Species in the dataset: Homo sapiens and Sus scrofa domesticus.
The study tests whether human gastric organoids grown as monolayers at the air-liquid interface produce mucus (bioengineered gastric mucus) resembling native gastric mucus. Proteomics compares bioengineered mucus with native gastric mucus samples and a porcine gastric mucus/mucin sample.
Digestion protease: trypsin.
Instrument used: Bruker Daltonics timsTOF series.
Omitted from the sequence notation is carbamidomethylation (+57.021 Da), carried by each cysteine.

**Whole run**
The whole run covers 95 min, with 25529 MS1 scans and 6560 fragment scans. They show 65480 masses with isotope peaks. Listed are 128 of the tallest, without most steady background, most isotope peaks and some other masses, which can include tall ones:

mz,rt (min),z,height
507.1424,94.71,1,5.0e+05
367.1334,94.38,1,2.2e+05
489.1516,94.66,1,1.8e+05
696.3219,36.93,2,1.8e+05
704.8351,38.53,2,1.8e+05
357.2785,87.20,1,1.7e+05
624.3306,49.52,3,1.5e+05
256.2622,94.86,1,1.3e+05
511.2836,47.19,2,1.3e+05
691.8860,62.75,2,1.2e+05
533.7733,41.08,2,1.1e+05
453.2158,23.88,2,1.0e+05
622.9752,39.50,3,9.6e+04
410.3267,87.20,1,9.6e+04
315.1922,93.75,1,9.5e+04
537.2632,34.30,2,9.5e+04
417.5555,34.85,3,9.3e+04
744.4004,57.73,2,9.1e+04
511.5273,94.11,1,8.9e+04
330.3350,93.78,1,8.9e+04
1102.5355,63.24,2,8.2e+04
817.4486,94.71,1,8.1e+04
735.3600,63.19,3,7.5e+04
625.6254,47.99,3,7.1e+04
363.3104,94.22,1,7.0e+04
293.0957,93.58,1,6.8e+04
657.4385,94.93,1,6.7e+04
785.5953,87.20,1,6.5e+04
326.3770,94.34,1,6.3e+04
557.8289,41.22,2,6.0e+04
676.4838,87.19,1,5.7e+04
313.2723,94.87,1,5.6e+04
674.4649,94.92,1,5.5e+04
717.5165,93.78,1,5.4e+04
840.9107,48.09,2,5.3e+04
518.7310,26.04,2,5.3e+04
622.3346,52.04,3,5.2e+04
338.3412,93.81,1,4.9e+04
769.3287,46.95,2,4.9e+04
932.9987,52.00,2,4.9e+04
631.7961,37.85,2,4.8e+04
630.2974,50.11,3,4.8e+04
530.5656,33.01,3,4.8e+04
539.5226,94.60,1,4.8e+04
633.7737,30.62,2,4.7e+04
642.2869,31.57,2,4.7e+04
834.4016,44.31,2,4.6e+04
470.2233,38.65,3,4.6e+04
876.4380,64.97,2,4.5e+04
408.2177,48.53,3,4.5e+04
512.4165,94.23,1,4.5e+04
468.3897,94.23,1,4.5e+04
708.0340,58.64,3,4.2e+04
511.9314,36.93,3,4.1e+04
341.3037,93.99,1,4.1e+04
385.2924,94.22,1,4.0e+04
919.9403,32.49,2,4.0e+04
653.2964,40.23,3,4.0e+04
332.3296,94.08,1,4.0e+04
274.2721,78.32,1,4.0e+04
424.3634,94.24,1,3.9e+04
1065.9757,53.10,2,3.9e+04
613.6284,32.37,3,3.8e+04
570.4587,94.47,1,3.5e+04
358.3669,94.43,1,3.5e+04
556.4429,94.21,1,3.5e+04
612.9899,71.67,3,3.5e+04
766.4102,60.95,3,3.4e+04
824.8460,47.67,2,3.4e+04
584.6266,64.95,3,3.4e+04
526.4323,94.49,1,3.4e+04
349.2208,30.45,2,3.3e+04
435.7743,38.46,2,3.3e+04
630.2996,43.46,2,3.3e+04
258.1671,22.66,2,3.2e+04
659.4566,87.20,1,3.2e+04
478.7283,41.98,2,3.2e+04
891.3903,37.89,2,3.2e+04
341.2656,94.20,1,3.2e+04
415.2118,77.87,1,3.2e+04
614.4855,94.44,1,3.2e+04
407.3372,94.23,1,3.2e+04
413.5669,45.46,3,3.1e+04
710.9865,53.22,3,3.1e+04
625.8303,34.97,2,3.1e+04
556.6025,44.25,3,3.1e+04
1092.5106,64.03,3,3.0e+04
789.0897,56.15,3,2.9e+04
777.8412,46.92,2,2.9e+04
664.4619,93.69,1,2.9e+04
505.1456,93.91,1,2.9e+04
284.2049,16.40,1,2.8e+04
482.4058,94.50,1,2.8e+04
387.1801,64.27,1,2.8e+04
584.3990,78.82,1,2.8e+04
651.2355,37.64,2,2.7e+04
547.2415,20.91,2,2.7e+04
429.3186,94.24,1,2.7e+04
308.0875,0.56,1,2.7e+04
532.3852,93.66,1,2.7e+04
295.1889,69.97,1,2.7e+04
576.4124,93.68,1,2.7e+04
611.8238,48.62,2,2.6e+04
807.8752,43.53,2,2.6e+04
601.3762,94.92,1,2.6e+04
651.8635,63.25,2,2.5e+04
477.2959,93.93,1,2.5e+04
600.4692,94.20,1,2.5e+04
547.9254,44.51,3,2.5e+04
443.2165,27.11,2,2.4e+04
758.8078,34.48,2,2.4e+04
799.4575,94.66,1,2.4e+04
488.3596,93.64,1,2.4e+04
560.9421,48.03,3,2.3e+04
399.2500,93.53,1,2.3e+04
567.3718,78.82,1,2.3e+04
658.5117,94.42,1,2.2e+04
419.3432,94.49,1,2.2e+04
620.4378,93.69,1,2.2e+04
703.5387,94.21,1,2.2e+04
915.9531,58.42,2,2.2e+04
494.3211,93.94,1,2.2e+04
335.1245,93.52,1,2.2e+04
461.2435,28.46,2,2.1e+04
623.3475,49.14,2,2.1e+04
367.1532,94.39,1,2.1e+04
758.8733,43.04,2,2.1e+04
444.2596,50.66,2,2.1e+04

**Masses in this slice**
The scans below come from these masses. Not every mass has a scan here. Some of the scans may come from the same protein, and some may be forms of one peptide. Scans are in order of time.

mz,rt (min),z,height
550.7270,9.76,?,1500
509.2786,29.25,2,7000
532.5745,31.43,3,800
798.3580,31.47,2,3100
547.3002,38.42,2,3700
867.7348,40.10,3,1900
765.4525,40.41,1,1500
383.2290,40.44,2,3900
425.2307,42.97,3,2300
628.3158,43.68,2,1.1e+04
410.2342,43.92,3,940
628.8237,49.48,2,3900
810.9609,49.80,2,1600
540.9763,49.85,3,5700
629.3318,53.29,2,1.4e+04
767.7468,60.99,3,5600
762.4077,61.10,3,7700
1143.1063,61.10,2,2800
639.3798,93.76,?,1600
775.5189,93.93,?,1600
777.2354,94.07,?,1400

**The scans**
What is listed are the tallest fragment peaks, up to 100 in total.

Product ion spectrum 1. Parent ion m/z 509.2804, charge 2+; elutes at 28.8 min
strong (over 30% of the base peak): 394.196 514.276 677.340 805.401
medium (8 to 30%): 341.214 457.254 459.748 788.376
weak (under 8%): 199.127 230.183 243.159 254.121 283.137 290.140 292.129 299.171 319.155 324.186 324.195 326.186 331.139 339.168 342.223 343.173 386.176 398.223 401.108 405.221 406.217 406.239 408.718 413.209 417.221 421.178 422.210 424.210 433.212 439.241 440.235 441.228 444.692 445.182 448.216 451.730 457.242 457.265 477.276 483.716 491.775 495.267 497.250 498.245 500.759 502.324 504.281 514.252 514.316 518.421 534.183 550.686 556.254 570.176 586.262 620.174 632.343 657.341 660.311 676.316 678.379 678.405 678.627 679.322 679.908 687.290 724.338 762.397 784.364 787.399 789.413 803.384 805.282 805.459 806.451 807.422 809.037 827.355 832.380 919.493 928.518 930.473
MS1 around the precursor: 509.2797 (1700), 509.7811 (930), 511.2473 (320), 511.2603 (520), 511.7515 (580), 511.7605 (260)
Call: VLQYGPQGR, 99%
Matched peaks: [(677.340, "y6"), (514.276, "y5"), (805.401, "y7"), (788.376, "y7-NH3"), (459.748, "y8 2+"), (457.254, "y4"), (341.214, "b3"), (497.250, "y5-NH3"), (660.311, "y6-NH3"), (343.173, "y3-NH3"), (500.759, "precursor-NH3 2+"), (339.168, "y6 2+"), (439.241, "y4-H2O"), (324.195, "b3-NH3"), (440.235, "y4-NH3"), (504.281, "b4"), (292.129, "QY internal")]

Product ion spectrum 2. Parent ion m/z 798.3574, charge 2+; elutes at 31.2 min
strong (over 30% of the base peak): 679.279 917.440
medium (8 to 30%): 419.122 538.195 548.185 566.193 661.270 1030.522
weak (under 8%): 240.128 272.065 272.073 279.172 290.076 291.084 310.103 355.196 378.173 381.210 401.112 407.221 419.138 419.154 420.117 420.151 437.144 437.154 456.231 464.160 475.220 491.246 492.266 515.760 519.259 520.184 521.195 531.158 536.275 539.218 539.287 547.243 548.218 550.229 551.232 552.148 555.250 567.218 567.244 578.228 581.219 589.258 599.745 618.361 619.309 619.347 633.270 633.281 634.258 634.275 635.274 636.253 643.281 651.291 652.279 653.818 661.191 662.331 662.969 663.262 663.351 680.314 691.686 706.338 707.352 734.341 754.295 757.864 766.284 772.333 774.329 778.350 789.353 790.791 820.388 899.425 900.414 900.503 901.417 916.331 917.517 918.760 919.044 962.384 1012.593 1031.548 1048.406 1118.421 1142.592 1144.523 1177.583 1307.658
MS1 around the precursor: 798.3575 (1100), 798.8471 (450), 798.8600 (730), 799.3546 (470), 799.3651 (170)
Call: ECEFIPNSQQSEK, 99%
Matched peaks: [(917.440, "y8"), (679.279, "b5"), (566.193, "b4"), (548.185, "b4-H2O"), (419.122, "b3"), (661.270, "b5-H2O"), (1030.522, "y9"), (538.195, "a4"), (706.338, "y6"), (401.112, "b3-H2O"), (619.309, "y5"), (290.076, "b2"), (899.425, "y8-H2O"), (491.246, "y4"), (653.818, "y11 2+"), (272.073, "b2-H2O"), (515.760, "y9 2+"), (789.353, "precursor-H2O 2+"), (820.388, "y7"), (555.250, "PNSQQ internal"), (1177.583, "y10"), (900.414, "y8-NH3")]

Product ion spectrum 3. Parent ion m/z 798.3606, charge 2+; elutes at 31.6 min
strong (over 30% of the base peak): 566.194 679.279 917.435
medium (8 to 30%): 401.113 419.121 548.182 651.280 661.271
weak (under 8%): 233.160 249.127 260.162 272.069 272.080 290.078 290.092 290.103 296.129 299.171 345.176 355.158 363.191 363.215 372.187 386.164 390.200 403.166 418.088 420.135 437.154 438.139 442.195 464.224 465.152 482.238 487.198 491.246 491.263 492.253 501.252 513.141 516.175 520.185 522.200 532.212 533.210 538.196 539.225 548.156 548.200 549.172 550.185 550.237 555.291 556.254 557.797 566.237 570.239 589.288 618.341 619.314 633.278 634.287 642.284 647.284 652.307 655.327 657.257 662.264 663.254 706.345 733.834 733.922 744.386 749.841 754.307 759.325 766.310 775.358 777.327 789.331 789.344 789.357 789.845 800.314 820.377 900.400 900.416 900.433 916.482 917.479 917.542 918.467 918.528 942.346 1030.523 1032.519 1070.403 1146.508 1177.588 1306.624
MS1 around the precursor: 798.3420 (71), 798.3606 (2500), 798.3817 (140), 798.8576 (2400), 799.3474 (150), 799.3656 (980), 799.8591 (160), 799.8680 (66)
Same precursor as scan 2 and at about the same time. The peaks in common include scan 2's b5, y4, y5, y6, y7, y8, y9 and y10.
Call: ECEFIPNSQQSEK, 99%
Matched peaks: [(917.435, "y8"), (679.279, "b5"), (566.194, "b4"), (548.182, "b4-H2O"), (401.113, "b3-H2O"), (651.280, "a5"), (661.271, "b5-H2O"), (419.121, "b3"), (538.196, "a4"), (290.078, "b2"), (789.845, "precursor-NH3 2+"), (1306.624, "y11"), (272.069, "b2-H2O"), (789.344, "precursor-H2O 2+"), (619.314, "y5"), (550.237, "CEFI internal"), (820.377, "y7"), (733.834, "y12 2+"), (1030.523, "y9"), (589.288, "y10 2+"), (345.176, "y3-H2O"), (1177.588, "y10"), (706.345, "y6"), (491.246, "y4"), (900.400, "y8-NH3"), (363.191, "y3"), (642.284, "PNSQQS internal")]

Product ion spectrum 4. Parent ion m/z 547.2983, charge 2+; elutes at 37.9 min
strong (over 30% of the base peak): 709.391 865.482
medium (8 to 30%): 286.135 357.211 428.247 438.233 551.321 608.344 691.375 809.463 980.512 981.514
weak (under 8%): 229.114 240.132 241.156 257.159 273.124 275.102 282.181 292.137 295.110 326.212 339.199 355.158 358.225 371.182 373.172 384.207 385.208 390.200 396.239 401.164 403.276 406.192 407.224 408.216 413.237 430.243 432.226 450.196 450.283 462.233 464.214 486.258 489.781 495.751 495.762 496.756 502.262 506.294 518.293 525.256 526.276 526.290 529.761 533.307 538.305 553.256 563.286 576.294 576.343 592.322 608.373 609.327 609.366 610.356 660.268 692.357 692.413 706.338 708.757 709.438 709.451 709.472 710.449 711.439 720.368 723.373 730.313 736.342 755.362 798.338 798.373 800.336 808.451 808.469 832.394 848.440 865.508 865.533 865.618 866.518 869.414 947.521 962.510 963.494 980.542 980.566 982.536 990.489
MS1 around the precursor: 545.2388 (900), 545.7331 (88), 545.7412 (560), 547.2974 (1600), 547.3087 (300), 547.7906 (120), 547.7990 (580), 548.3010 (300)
Call: LDGVTGLYQK, 99%
Matched peaks: [(709.391, "y6"), (865.482, "y8"), (980.512, "y9"), (286.135, "b3"), (438.233, "y3"), (608.344, "y5"), (551.321, "y4"), (691.375, "y6-H2O"), (692.357, "y6-NH3"), (963.494, "y9-NH3"), (229.114, "b2"), (373.172, "DGVT internal"), (486.258, "b5"), (385.208, "b4"), (962.510, "y9-H2O"), (525.256, "b6-H2O"), (808.451, "y7"), (848.440, "y8-NH3"), (533.307, "y4-H2O")]

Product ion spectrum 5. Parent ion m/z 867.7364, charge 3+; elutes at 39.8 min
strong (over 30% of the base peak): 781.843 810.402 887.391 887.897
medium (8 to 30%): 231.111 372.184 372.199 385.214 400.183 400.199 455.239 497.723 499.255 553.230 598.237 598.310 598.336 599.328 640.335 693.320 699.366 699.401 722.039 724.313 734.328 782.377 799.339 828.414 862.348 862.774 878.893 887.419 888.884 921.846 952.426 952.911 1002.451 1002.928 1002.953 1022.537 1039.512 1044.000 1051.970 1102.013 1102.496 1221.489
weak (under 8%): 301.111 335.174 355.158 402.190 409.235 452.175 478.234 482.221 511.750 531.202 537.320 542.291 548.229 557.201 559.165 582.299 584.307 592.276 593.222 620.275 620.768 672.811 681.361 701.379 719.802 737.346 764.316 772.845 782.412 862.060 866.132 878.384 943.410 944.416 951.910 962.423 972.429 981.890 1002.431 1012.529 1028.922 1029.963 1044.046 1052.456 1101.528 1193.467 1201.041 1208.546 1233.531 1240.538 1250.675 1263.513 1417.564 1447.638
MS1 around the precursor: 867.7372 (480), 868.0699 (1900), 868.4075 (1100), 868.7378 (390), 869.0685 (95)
Call: NADVVVTEPNPPENDGPYTEQMGK, 99%
Matched peaks: [(781.843, "y14 2+"), (887.391, "y16 2+"), (810.402, "b8-H2O"), (1039.512, "b10"), (828.414, "b8"), (400.183, "b4"), (699.366, "b7"), (499.255, "b5"), (1051.970, "y19 2+"), (1002.928, "y18 2+ isotope"), (598.310, "b6"), (724.313, "y13-H2O 2+"), (878.893, "y16-NH3 2+"), (693.320, "y6"), (951.910, "y17 2+"), (772.845, "y14-H2O 2+"), (943.410, "y17-NH3 2+"), (1002.431, "y18 2+"), (1447.638, "y13-H2O"), (878.384, "y16-H2O 2+"), (620.275, "y11 2+"), (681.361, "b7-H2O"), (335.174, "y3"), (1208.546, "y22 2+"), (862.060, "precursor-NH3 3+"), (301.111, "b3"), (592.276, "y5"), (482.221, "b5-NH3")]

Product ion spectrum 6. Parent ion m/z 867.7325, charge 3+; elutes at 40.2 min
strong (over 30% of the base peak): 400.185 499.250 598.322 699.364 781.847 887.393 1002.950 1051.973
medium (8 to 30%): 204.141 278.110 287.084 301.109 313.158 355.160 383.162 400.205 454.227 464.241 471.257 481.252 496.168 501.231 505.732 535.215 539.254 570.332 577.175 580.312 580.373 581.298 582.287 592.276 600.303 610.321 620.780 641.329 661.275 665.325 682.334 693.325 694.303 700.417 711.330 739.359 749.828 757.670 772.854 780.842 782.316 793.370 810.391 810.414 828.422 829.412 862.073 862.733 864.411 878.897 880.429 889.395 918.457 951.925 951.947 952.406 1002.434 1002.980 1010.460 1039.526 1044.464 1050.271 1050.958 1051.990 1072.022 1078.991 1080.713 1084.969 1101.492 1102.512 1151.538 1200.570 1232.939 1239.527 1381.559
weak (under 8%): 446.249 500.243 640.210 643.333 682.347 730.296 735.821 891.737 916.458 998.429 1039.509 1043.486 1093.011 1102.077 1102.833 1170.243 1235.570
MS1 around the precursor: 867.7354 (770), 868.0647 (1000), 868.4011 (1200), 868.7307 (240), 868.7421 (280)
Same precursor as scan 5 and at about the same time. Recurring here: that scan's b10, y5, y6, y14 2+, y16 2+, y17 2+, y18 2+ and y19 2+.
Call: NADVVVTEPNPPENDGPYTEQMGK, 90%
Matched peaks: [(781.847, "y14 2+"), (598.322, "b6"), (400.185, "b4"), (499.250, "b5"), (887.393, "y16 2+"), (699.364, "b7"), (1051.973, "y19 2+"), (828.422, "b8"), (951.925, "y17 2+"), (1002.434, "y18 2+"), (1101.492, "y20 2+"), (505.732, "y9 2+"), (693.325, "y6"), (1010.460, "y9"), (383.162, "b4-NH3"), (581.298, "b6-NH3"), (301.109, "b3"), (471.257, "a5"), (810.391, "b8-H2O"), (580.312, "b6-H2O"), (682.334, "b7-NH3"), (1239.527, "y11"), (592.276, "y5"), (1039.509, "b10"), (1093.011, "y20-NH3 2+"), (1235.570, "y23-NH3 2+")]

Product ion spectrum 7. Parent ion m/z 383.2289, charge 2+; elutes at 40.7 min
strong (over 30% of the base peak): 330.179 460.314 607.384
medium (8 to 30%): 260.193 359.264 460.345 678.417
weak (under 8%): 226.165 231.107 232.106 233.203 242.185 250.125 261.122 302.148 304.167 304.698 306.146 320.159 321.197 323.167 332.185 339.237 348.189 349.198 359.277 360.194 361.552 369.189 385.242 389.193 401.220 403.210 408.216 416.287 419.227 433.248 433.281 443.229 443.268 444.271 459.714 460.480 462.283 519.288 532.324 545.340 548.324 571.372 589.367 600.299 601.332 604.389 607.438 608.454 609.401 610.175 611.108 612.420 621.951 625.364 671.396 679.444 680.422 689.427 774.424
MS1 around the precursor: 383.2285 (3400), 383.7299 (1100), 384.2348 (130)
Call: SAFTVIK, 98%
Matched peaks: [(607.384, "y5"), (460.314, "y4"), (330.179, "FTV-H2O internal"), (359.264, "y3"), (678.417, "y6"), (260.193, "y2"), (348.189, "FTV internal"), (302.148, "AFT-H2O internal"), (419.227, "AFTV internal"), (589.367, "y5-H2O"), (601.332, "b6-H2O"), (320.159, "AFT internal"), (242.185, "y2-H2O"), (306.146, "b3")]

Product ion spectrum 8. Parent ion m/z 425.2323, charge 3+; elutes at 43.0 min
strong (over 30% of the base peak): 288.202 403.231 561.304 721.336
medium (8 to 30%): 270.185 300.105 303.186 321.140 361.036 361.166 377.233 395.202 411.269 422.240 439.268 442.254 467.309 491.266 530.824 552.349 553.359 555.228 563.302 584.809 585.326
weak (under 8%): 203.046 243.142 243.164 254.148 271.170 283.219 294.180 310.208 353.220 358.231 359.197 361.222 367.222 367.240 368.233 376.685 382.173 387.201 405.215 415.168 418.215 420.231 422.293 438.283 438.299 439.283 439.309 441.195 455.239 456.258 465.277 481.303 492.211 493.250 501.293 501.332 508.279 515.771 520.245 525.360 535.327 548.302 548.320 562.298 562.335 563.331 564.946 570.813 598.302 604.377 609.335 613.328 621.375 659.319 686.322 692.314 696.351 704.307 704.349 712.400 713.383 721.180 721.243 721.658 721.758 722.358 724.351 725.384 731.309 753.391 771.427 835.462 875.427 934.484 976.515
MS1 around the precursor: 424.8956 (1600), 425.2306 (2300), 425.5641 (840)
Call: NKPVICSADIR selected as M+1, 99%
Matched peaks: [(561.304, "y5"), (721.336, "y6"), (288.202, "y2"), (403.231, "y3"), (439.268, "b4"), (552.349, "b5"), (422.240, "b4-NH3"), (411.269, "a4"), (361.166, "y6 2+"), (570.813, "y10-H2O 2+"), (243.142, "b2"), (456.258, "y4-H2O"), (515.771, "y9 2+"), (704.307, "y6-NH3"), (535.327, "b5-NH3"), (493.250, "b9 2+")]

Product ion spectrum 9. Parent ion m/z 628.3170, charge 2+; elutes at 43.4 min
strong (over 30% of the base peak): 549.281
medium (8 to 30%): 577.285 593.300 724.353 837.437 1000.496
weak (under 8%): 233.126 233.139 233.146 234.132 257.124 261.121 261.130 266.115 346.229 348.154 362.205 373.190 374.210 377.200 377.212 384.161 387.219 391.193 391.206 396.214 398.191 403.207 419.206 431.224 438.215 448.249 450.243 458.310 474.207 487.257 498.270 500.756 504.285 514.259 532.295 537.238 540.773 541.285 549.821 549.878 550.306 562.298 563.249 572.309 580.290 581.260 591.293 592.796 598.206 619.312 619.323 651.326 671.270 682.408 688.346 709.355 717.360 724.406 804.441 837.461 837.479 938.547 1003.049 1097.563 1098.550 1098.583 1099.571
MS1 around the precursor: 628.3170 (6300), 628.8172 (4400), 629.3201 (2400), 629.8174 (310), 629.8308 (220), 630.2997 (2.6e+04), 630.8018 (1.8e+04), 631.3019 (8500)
Call: ASPYLFEATEK, 99%
Matched peaks: [(549.281, "y9 2+"), (837.437, "y7"), (724.353, "y6"), (577.285, "y5"), (1000.496, "y8"), (374.210, "PYL internal"), (1097.563, "y9"), (592.796, "y10 2+"), (540.773, "y9-NH3 2+"), (377.200, "y3"), (619.312, "precursor-H2O 2+"), (500.756, "y8 2+"), (448.249, "y4"), (348.154, "SPY internal")]

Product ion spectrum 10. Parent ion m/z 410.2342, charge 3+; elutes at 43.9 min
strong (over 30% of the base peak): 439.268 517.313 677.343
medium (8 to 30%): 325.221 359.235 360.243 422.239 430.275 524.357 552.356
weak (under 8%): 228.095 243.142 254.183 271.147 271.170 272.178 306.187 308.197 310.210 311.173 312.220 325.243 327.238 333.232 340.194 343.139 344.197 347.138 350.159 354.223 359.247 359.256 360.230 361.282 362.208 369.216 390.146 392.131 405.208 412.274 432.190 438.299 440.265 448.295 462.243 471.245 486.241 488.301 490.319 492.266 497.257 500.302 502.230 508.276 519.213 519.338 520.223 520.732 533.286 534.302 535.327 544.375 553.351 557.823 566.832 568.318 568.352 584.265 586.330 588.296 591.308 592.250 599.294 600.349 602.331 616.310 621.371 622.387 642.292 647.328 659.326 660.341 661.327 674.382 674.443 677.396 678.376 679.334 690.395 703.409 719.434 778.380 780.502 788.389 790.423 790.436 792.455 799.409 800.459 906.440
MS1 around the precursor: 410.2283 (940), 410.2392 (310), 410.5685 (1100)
Call: NKPVICSAAIR, 99%
Matched peaks: [(517.313, "y5"), (677.343, "y6"), (439.268, "b4"), (430.275, "y4"), (422.239, "b4-NH3"), (552.356, "b5"), (359.235, "y3"), (524.357, "a5"), (325.221, "KPV internal"), (340.194, "b3"), (390.146, "CSAA internal"), (799.409, "b7"), (462.243, "b9-H2O 2+"), (659.326, "y6-H2O"), (310.210, "PVI internal"), (557.823, "y10 2+"), (243.142, "b2"), (432.190, "ICSA internal"), (790.423, "y7"), (535.327, "b5-NH3"), (471.245, "b9 2+")]

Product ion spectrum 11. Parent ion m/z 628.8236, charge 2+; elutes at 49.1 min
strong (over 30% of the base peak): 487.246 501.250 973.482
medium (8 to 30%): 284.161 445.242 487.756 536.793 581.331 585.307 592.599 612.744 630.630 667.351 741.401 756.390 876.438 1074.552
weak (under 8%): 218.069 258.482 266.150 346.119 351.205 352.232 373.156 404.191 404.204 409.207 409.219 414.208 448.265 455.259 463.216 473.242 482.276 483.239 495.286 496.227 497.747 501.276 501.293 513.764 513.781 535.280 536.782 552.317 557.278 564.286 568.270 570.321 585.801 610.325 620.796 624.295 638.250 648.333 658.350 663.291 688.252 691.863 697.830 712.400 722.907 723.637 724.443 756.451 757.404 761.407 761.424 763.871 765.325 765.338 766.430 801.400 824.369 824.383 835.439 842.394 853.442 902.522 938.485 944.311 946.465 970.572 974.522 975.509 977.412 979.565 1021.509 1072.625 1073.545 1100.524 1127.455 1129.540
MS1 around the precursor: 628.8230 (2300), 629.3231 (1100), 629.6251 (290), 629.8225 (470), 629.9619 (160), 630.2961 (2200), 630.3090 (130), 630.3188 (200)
Call: SPVPDLFPPCK, 99%
Matched peaks: [(973.482, "y8"), (501.250, "y4"), (487.246, "y8 2+"), (876.438, "y7"), (756.390, "b7"), (284.161, "b3"), (585.307, "y10 2+"), (667.351, "PDLFPP internal"), (853.442, "b8"), (483.239, "y4-H2O"), (536.782, "y9 2+"), (404.191, "y3"), (266.150, "b3-H2O"), (409.207, "PVPD internal"), (761.407, "y6"), (835.439, "b8-H2O"), (473.242, "PDLF internal")]

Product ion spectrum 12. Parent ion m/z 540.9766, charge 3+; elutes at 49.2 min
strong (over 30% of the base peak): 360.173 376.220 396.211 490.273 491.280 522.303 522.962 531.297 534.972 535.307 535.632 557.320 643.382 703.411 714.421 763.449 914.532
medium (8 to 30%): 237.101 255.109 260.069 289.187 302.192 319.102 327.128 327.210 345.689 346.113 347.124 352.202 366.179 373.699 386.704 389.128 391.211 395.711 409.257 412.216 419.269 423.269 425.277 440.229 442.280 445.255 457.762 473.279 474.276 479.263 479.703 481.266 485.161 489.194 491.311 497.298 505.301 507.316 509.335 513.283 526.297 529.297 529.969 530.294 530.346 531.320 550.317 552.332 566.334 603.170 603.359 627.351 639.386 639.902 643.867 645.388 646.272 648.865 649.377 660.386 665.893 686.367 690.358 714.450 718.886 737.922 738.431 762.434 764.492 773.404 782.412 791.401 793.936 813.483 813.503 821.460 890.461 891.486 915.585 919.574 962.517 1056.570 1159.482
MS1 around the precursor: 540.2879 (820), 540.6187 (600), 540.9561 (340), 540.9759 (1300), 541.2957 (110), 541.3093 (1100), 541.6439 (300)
Call: QSGAIIHTVALGPSAAK, 99%
Matched peaks: [(643.382, "y7"), (714.421, "y8"), (914.532, "y10"), (535.307, "precursor-NH3 3+"), (396.211, "b8-NH3 2+"), (703.411, "y15 2+"), (376.220, "y4"), (534.972, "precursor-H2O 3+"), (526.297, "y11 2+"), (690.358, "b7-NH3"), (530.294, "y6"), (639.386, "y13 2+"), (813.483, "y9"), (395.711, "b8-H2O 2+"), (445.255, "b9-H2O 2+"), (352.202, "IHT internal"), (473.279, "y5"), (890.461, "b9-NH3"), (791.401, "b8-NH3"), (457.762, "y10 2+"), (665.893, "y14-H2O 2+"), (737.922, "y16-H2O 2+"), (327.128, "b4-NH3"), (289.187, "y3"), (481.266, "b10-NH3 2+"), (255.109, "b3-H2O")]

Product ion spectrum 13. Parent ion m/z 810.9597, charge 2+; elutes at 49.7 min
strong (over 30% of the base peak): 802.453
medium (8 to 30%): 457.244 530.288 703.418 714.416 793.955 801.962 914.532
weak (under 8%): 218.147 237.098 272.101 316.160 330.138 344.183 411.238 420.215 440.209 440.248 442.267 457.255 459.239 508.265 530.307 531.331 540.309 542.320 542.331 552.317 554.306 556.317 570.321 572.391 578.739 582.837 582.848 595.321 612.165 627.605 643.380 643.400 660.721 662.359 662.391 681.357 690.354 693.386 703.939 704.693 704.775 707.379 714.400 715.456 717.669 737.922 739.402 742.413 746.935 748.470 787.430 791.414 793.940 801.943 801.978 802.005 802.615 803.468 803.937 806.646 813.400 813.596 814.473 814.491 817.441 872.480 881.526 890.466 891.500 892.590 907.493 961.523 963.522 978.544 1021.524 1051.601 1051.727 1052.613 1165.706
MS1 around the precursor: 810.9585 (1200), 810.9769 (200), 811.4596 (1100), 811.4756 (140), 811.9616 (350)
The same neutral mass as scan 12, in a different charge state and at about the same time. The peaks in common include scan 12's y6, y7, y8, y10 and y15 2+.
Call: QSGAIIHTVALGPSAAK, 99%
Matched peaks: [(802.453, "precursor-NH3 2+"), (703.418, "y15 2+"), (530.288, "y6"), (457.244, "b5"), (914.532, "y10"), (714.416, "y8"), (746.935, "y16 2+"), (890.466, "b9-NH3"), (218.147, "y2"), (690.354, "b7-NH3"), (801.943, "precursor-H2O 2+"), (582.837, "y12 2+"), (1052.613, "y11 isotope"), (570.321, "b6"), (693.386, "b15-H2O 2+"), (737.922, "y16-H2O 2+"), (707.379, "b7"), (643.380, "y7"), (542.331, "a6"), (1051.601, "y11"), (552.317, "b6-H2O"), (961.523, "b10-NH3"), (440.209, "b5-NH3"), (907.493, "b9"), (978.544, "b10"), (791.414, "b8-NH3")]

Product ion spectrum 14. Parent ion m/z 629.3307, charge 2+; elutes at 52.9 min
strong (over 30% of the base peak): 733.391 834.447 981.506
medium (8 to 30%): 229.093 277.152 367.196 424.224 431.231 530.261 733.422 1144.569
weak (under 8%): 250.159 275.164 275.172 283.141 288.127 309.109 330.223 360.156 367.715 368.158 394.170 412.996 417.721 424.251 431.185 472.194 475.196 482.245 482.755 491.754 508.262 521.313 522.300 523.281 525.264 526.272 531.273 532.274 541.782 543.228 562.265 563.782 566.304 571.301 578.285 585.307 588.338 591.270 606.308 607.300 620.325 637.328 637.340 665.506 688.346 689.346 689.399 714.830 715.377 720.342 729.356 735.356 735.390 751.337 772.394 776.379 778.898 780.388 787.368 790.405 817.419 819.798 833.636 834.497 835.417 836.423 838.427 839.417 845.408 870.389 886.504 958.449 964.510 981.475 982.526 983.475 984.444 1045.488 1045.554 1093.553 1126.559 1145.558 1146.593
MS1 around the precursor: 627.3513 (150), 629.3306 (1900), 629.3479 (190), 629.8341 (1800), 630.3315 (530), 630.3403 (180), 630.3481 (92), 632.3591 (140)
Call: IYFTPDFVAGK, 98%
Matched peaks: [(981.506, "y9"), (733.391, "y7"), (834.447, "y8"), (277.152, "b2"), (424.224, "b3"), (367.196, "y7 2+"), (1144.569, "y10"), (530.261, "PDFVA internal"), (563.782, "y10-H2O 2+"), (417.721, "y8 2+"), (521.313, "y5"), (360.156, "PDF internal"), (620.325, "precursor-H2O 2+"), (482.245, "y9-H2O 2+"), (715.377, "y7-H2O"), (275.172, "y3"), (817.419, "y8-NH3"), (1126.559, "y10-H2O"), (525.264, "b4"), (983.475, "b8"), (1093.553, "b10-H2O")]

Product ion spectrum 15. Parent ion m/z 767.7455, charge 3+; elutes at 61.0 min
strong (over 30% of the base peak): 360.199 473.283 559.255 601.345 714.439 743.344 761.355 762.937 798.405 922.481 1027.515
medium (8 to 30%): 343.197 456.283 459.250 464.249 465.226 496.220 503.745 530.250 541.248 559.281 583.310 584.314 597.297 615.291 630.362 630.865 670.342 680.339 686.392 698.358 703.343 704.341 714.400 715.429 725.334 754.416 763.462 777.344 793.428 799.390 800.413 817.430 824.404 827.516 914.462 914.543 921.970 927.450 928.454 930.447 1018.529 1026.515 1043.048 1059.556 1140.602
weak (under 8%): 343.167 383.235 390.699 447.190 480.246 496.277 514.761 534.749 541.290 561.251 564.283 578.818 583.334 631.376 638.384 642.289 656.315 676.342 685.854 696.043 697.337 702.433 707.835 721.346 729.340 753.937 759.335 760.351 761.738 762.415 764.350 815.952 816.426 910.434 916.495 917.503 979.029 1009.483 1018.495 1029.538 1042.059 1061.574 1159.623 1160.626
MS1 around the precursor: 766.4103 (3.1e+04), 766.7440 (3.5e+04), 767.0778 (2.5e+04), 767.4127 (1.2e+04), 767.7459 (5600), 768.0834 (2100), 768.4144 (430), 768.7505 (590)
Call: TTPM(ox)TTQPPAPTFSLLQIGQR, 85% / none of these, 15%
Matched peaks: [(762.937, "y14 2+"), (714.439, "y6"), (601.345, "y5"), (473.283, "y4"), (360.199, "y3"), (630.865, "y11 2+ isotope"), (630.362, "y11 2+"), (827.516, "y7"), (914.543, "y8"), (584.314, "y5-NH3"), (754.416, "y14-NH3 2+"), (464.249, "PPAPT internal"), (714.400, "y13 2+"), (777.344, "b7"), (343.167, "y3-NH3"), (447.190, "b4"), (761.738, "precursor-H2O 3+"), (753.937, "y14-H2O 2+"), (759.335, "b7-H2O")]

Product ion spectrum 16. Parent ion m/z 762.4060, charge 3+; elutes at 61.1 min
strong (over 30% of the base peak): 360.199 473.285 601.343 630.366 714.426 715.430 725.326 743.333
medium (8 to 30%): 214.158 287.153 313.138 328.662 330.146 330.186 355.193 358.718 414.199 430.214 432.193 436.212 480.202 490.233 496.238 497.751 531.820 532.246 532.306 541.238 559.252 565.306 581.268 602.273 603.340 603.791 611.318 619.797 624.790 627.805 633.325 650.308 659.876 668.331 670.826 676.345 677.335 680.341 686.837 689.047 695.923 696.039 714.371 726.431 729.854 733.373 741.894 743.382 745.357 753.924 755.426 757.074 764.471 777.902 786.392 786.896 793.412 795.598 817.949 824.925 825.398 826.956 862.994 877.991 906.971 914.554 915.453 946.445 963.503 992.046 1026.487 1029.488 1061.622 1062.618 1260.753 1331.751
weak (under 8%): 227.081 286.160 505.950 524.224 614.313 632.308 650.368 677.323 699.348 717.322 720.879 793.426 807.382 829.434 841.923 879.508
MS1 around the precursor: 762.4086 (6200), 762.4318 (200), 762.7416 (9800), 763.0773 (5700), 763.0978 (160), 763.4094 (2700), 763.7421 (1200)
Compared with scan 15, the neutral mass is about 16.02 Da lighter. The peaks in common include that scan's y3, y4, y5, y6, y8 and y11 2+.
Call: TTPMTTQPPAPTFSLLQIGQR, 90%
Matched peaks: [(601.343, "y5"), (714.426, "y6"), (360.199, "y3"), (473.285, "y4"), (743.333, "b7-H2O"), (630.366, "y11 2+"), (914.554, "y8"), (826.956, "y15 2+"), (611.318, "PPAPTF internal"), (753.924, "y14-H2O 2+"), (532.246, "b5"), (1062.618, "y9 isotope"), (817.949, "y15-H2O 2+"), (1026.487, "b10"), (1061.622, "y9")]

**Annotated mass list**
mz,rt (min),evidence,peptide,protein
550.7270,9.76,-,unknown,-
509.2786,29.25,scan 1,VLQYGPQGR,Calcium-activated chloride channel regulator 1 (A0A8D0YMY1)
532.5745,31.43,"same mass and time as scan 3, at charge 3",ECEFIPNSQQSEK,Calcium-activated chloride channel regulator 1 (A0A8D0YMY1)
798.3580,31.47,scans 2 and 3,ECEFIPNSQQSEK,Calcium-activated chloride channel regulator 1 (A0A8D0YMY1)
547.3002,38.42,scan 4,LDGVTGLYQK,Calcium-activated chloride channel regulator 1 (A0A8D0YMY1)
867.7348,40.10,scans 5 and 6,NADVVVTEPNPPENDGPYTEQMGK,Calcium-activated chloride channel regulator 1 (A0A8D0YMY1)
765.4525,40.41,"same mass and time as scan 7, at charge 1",SAFTVIK,Calcium-activated chloride channel regulator 1 (A0A8D0YMY1) (or a close relative)
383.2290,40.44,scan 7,SAFTVIK,Calcium-activated chloride channel regulator 1 (A0A8D0YMY1) (or a close relative)
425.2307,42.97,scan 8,NKPVICSADIR selected as M+1,Calcium-activated chloride channel regulator 1 (A0A8D0YMY1)
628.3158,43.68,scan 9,ASPYLFEATEK,Calcium-activated chloride channel regulator 1 (A0A8D0YMY1)
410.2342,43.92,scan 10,NKPVICSAAIR,a variant or close relative of Calcium-activated chloride channel regulator 1 (A0A8D0YMY1)
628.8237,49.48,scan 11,SPVPDLFPPCK,a variant or close relative of Calcium-activated chloride channel regulator 1 (A0A8D0YMY1)
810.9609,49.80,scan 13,QSGAIIHTVALGPSAAK,Calcium-activated chloride channel regulator 1 (A0A8D0YMY1)
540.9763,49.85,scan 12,QSGAIIHTVALGPSAAK,Calcium-activated chloride channel regulator 1 (A0A8D0YMY1)
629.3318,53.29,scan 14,IYFTPDFVAGK,Calcium-activated chloride channel regulator 1 (A0A8D0YMY1)
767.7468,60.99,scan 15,TTPM(ox)TTQPPAPTFSLLQIGQR,Calcium-activated chloride channel regulator 1 (A0A8D0YMY1)
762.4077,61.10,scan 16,TTPMTTQPPAPTFSLLQIGQR,Calcium-activated chloride channel regulator 1 (A0A8D0YMY1)
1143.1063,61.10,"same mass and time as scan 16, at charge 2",TTPMTTQPPAPTFSLLQIGQR,Calcium-activated chloride channel regulator 1 (A0A8D0YMY1)
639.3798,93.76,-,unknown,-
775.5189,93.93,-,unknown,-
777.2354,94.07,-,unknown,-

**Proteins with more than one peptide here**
- Scans 1, 2, 3, 4, 5, 6, 7, 8, 9, 10, 11, 12, 13, 14, 15 and 16: 12 peptides of Calcium-activated chloride channel regulator 1 (A0A8D0YMY1, Sus scrofa) or of its close relatives.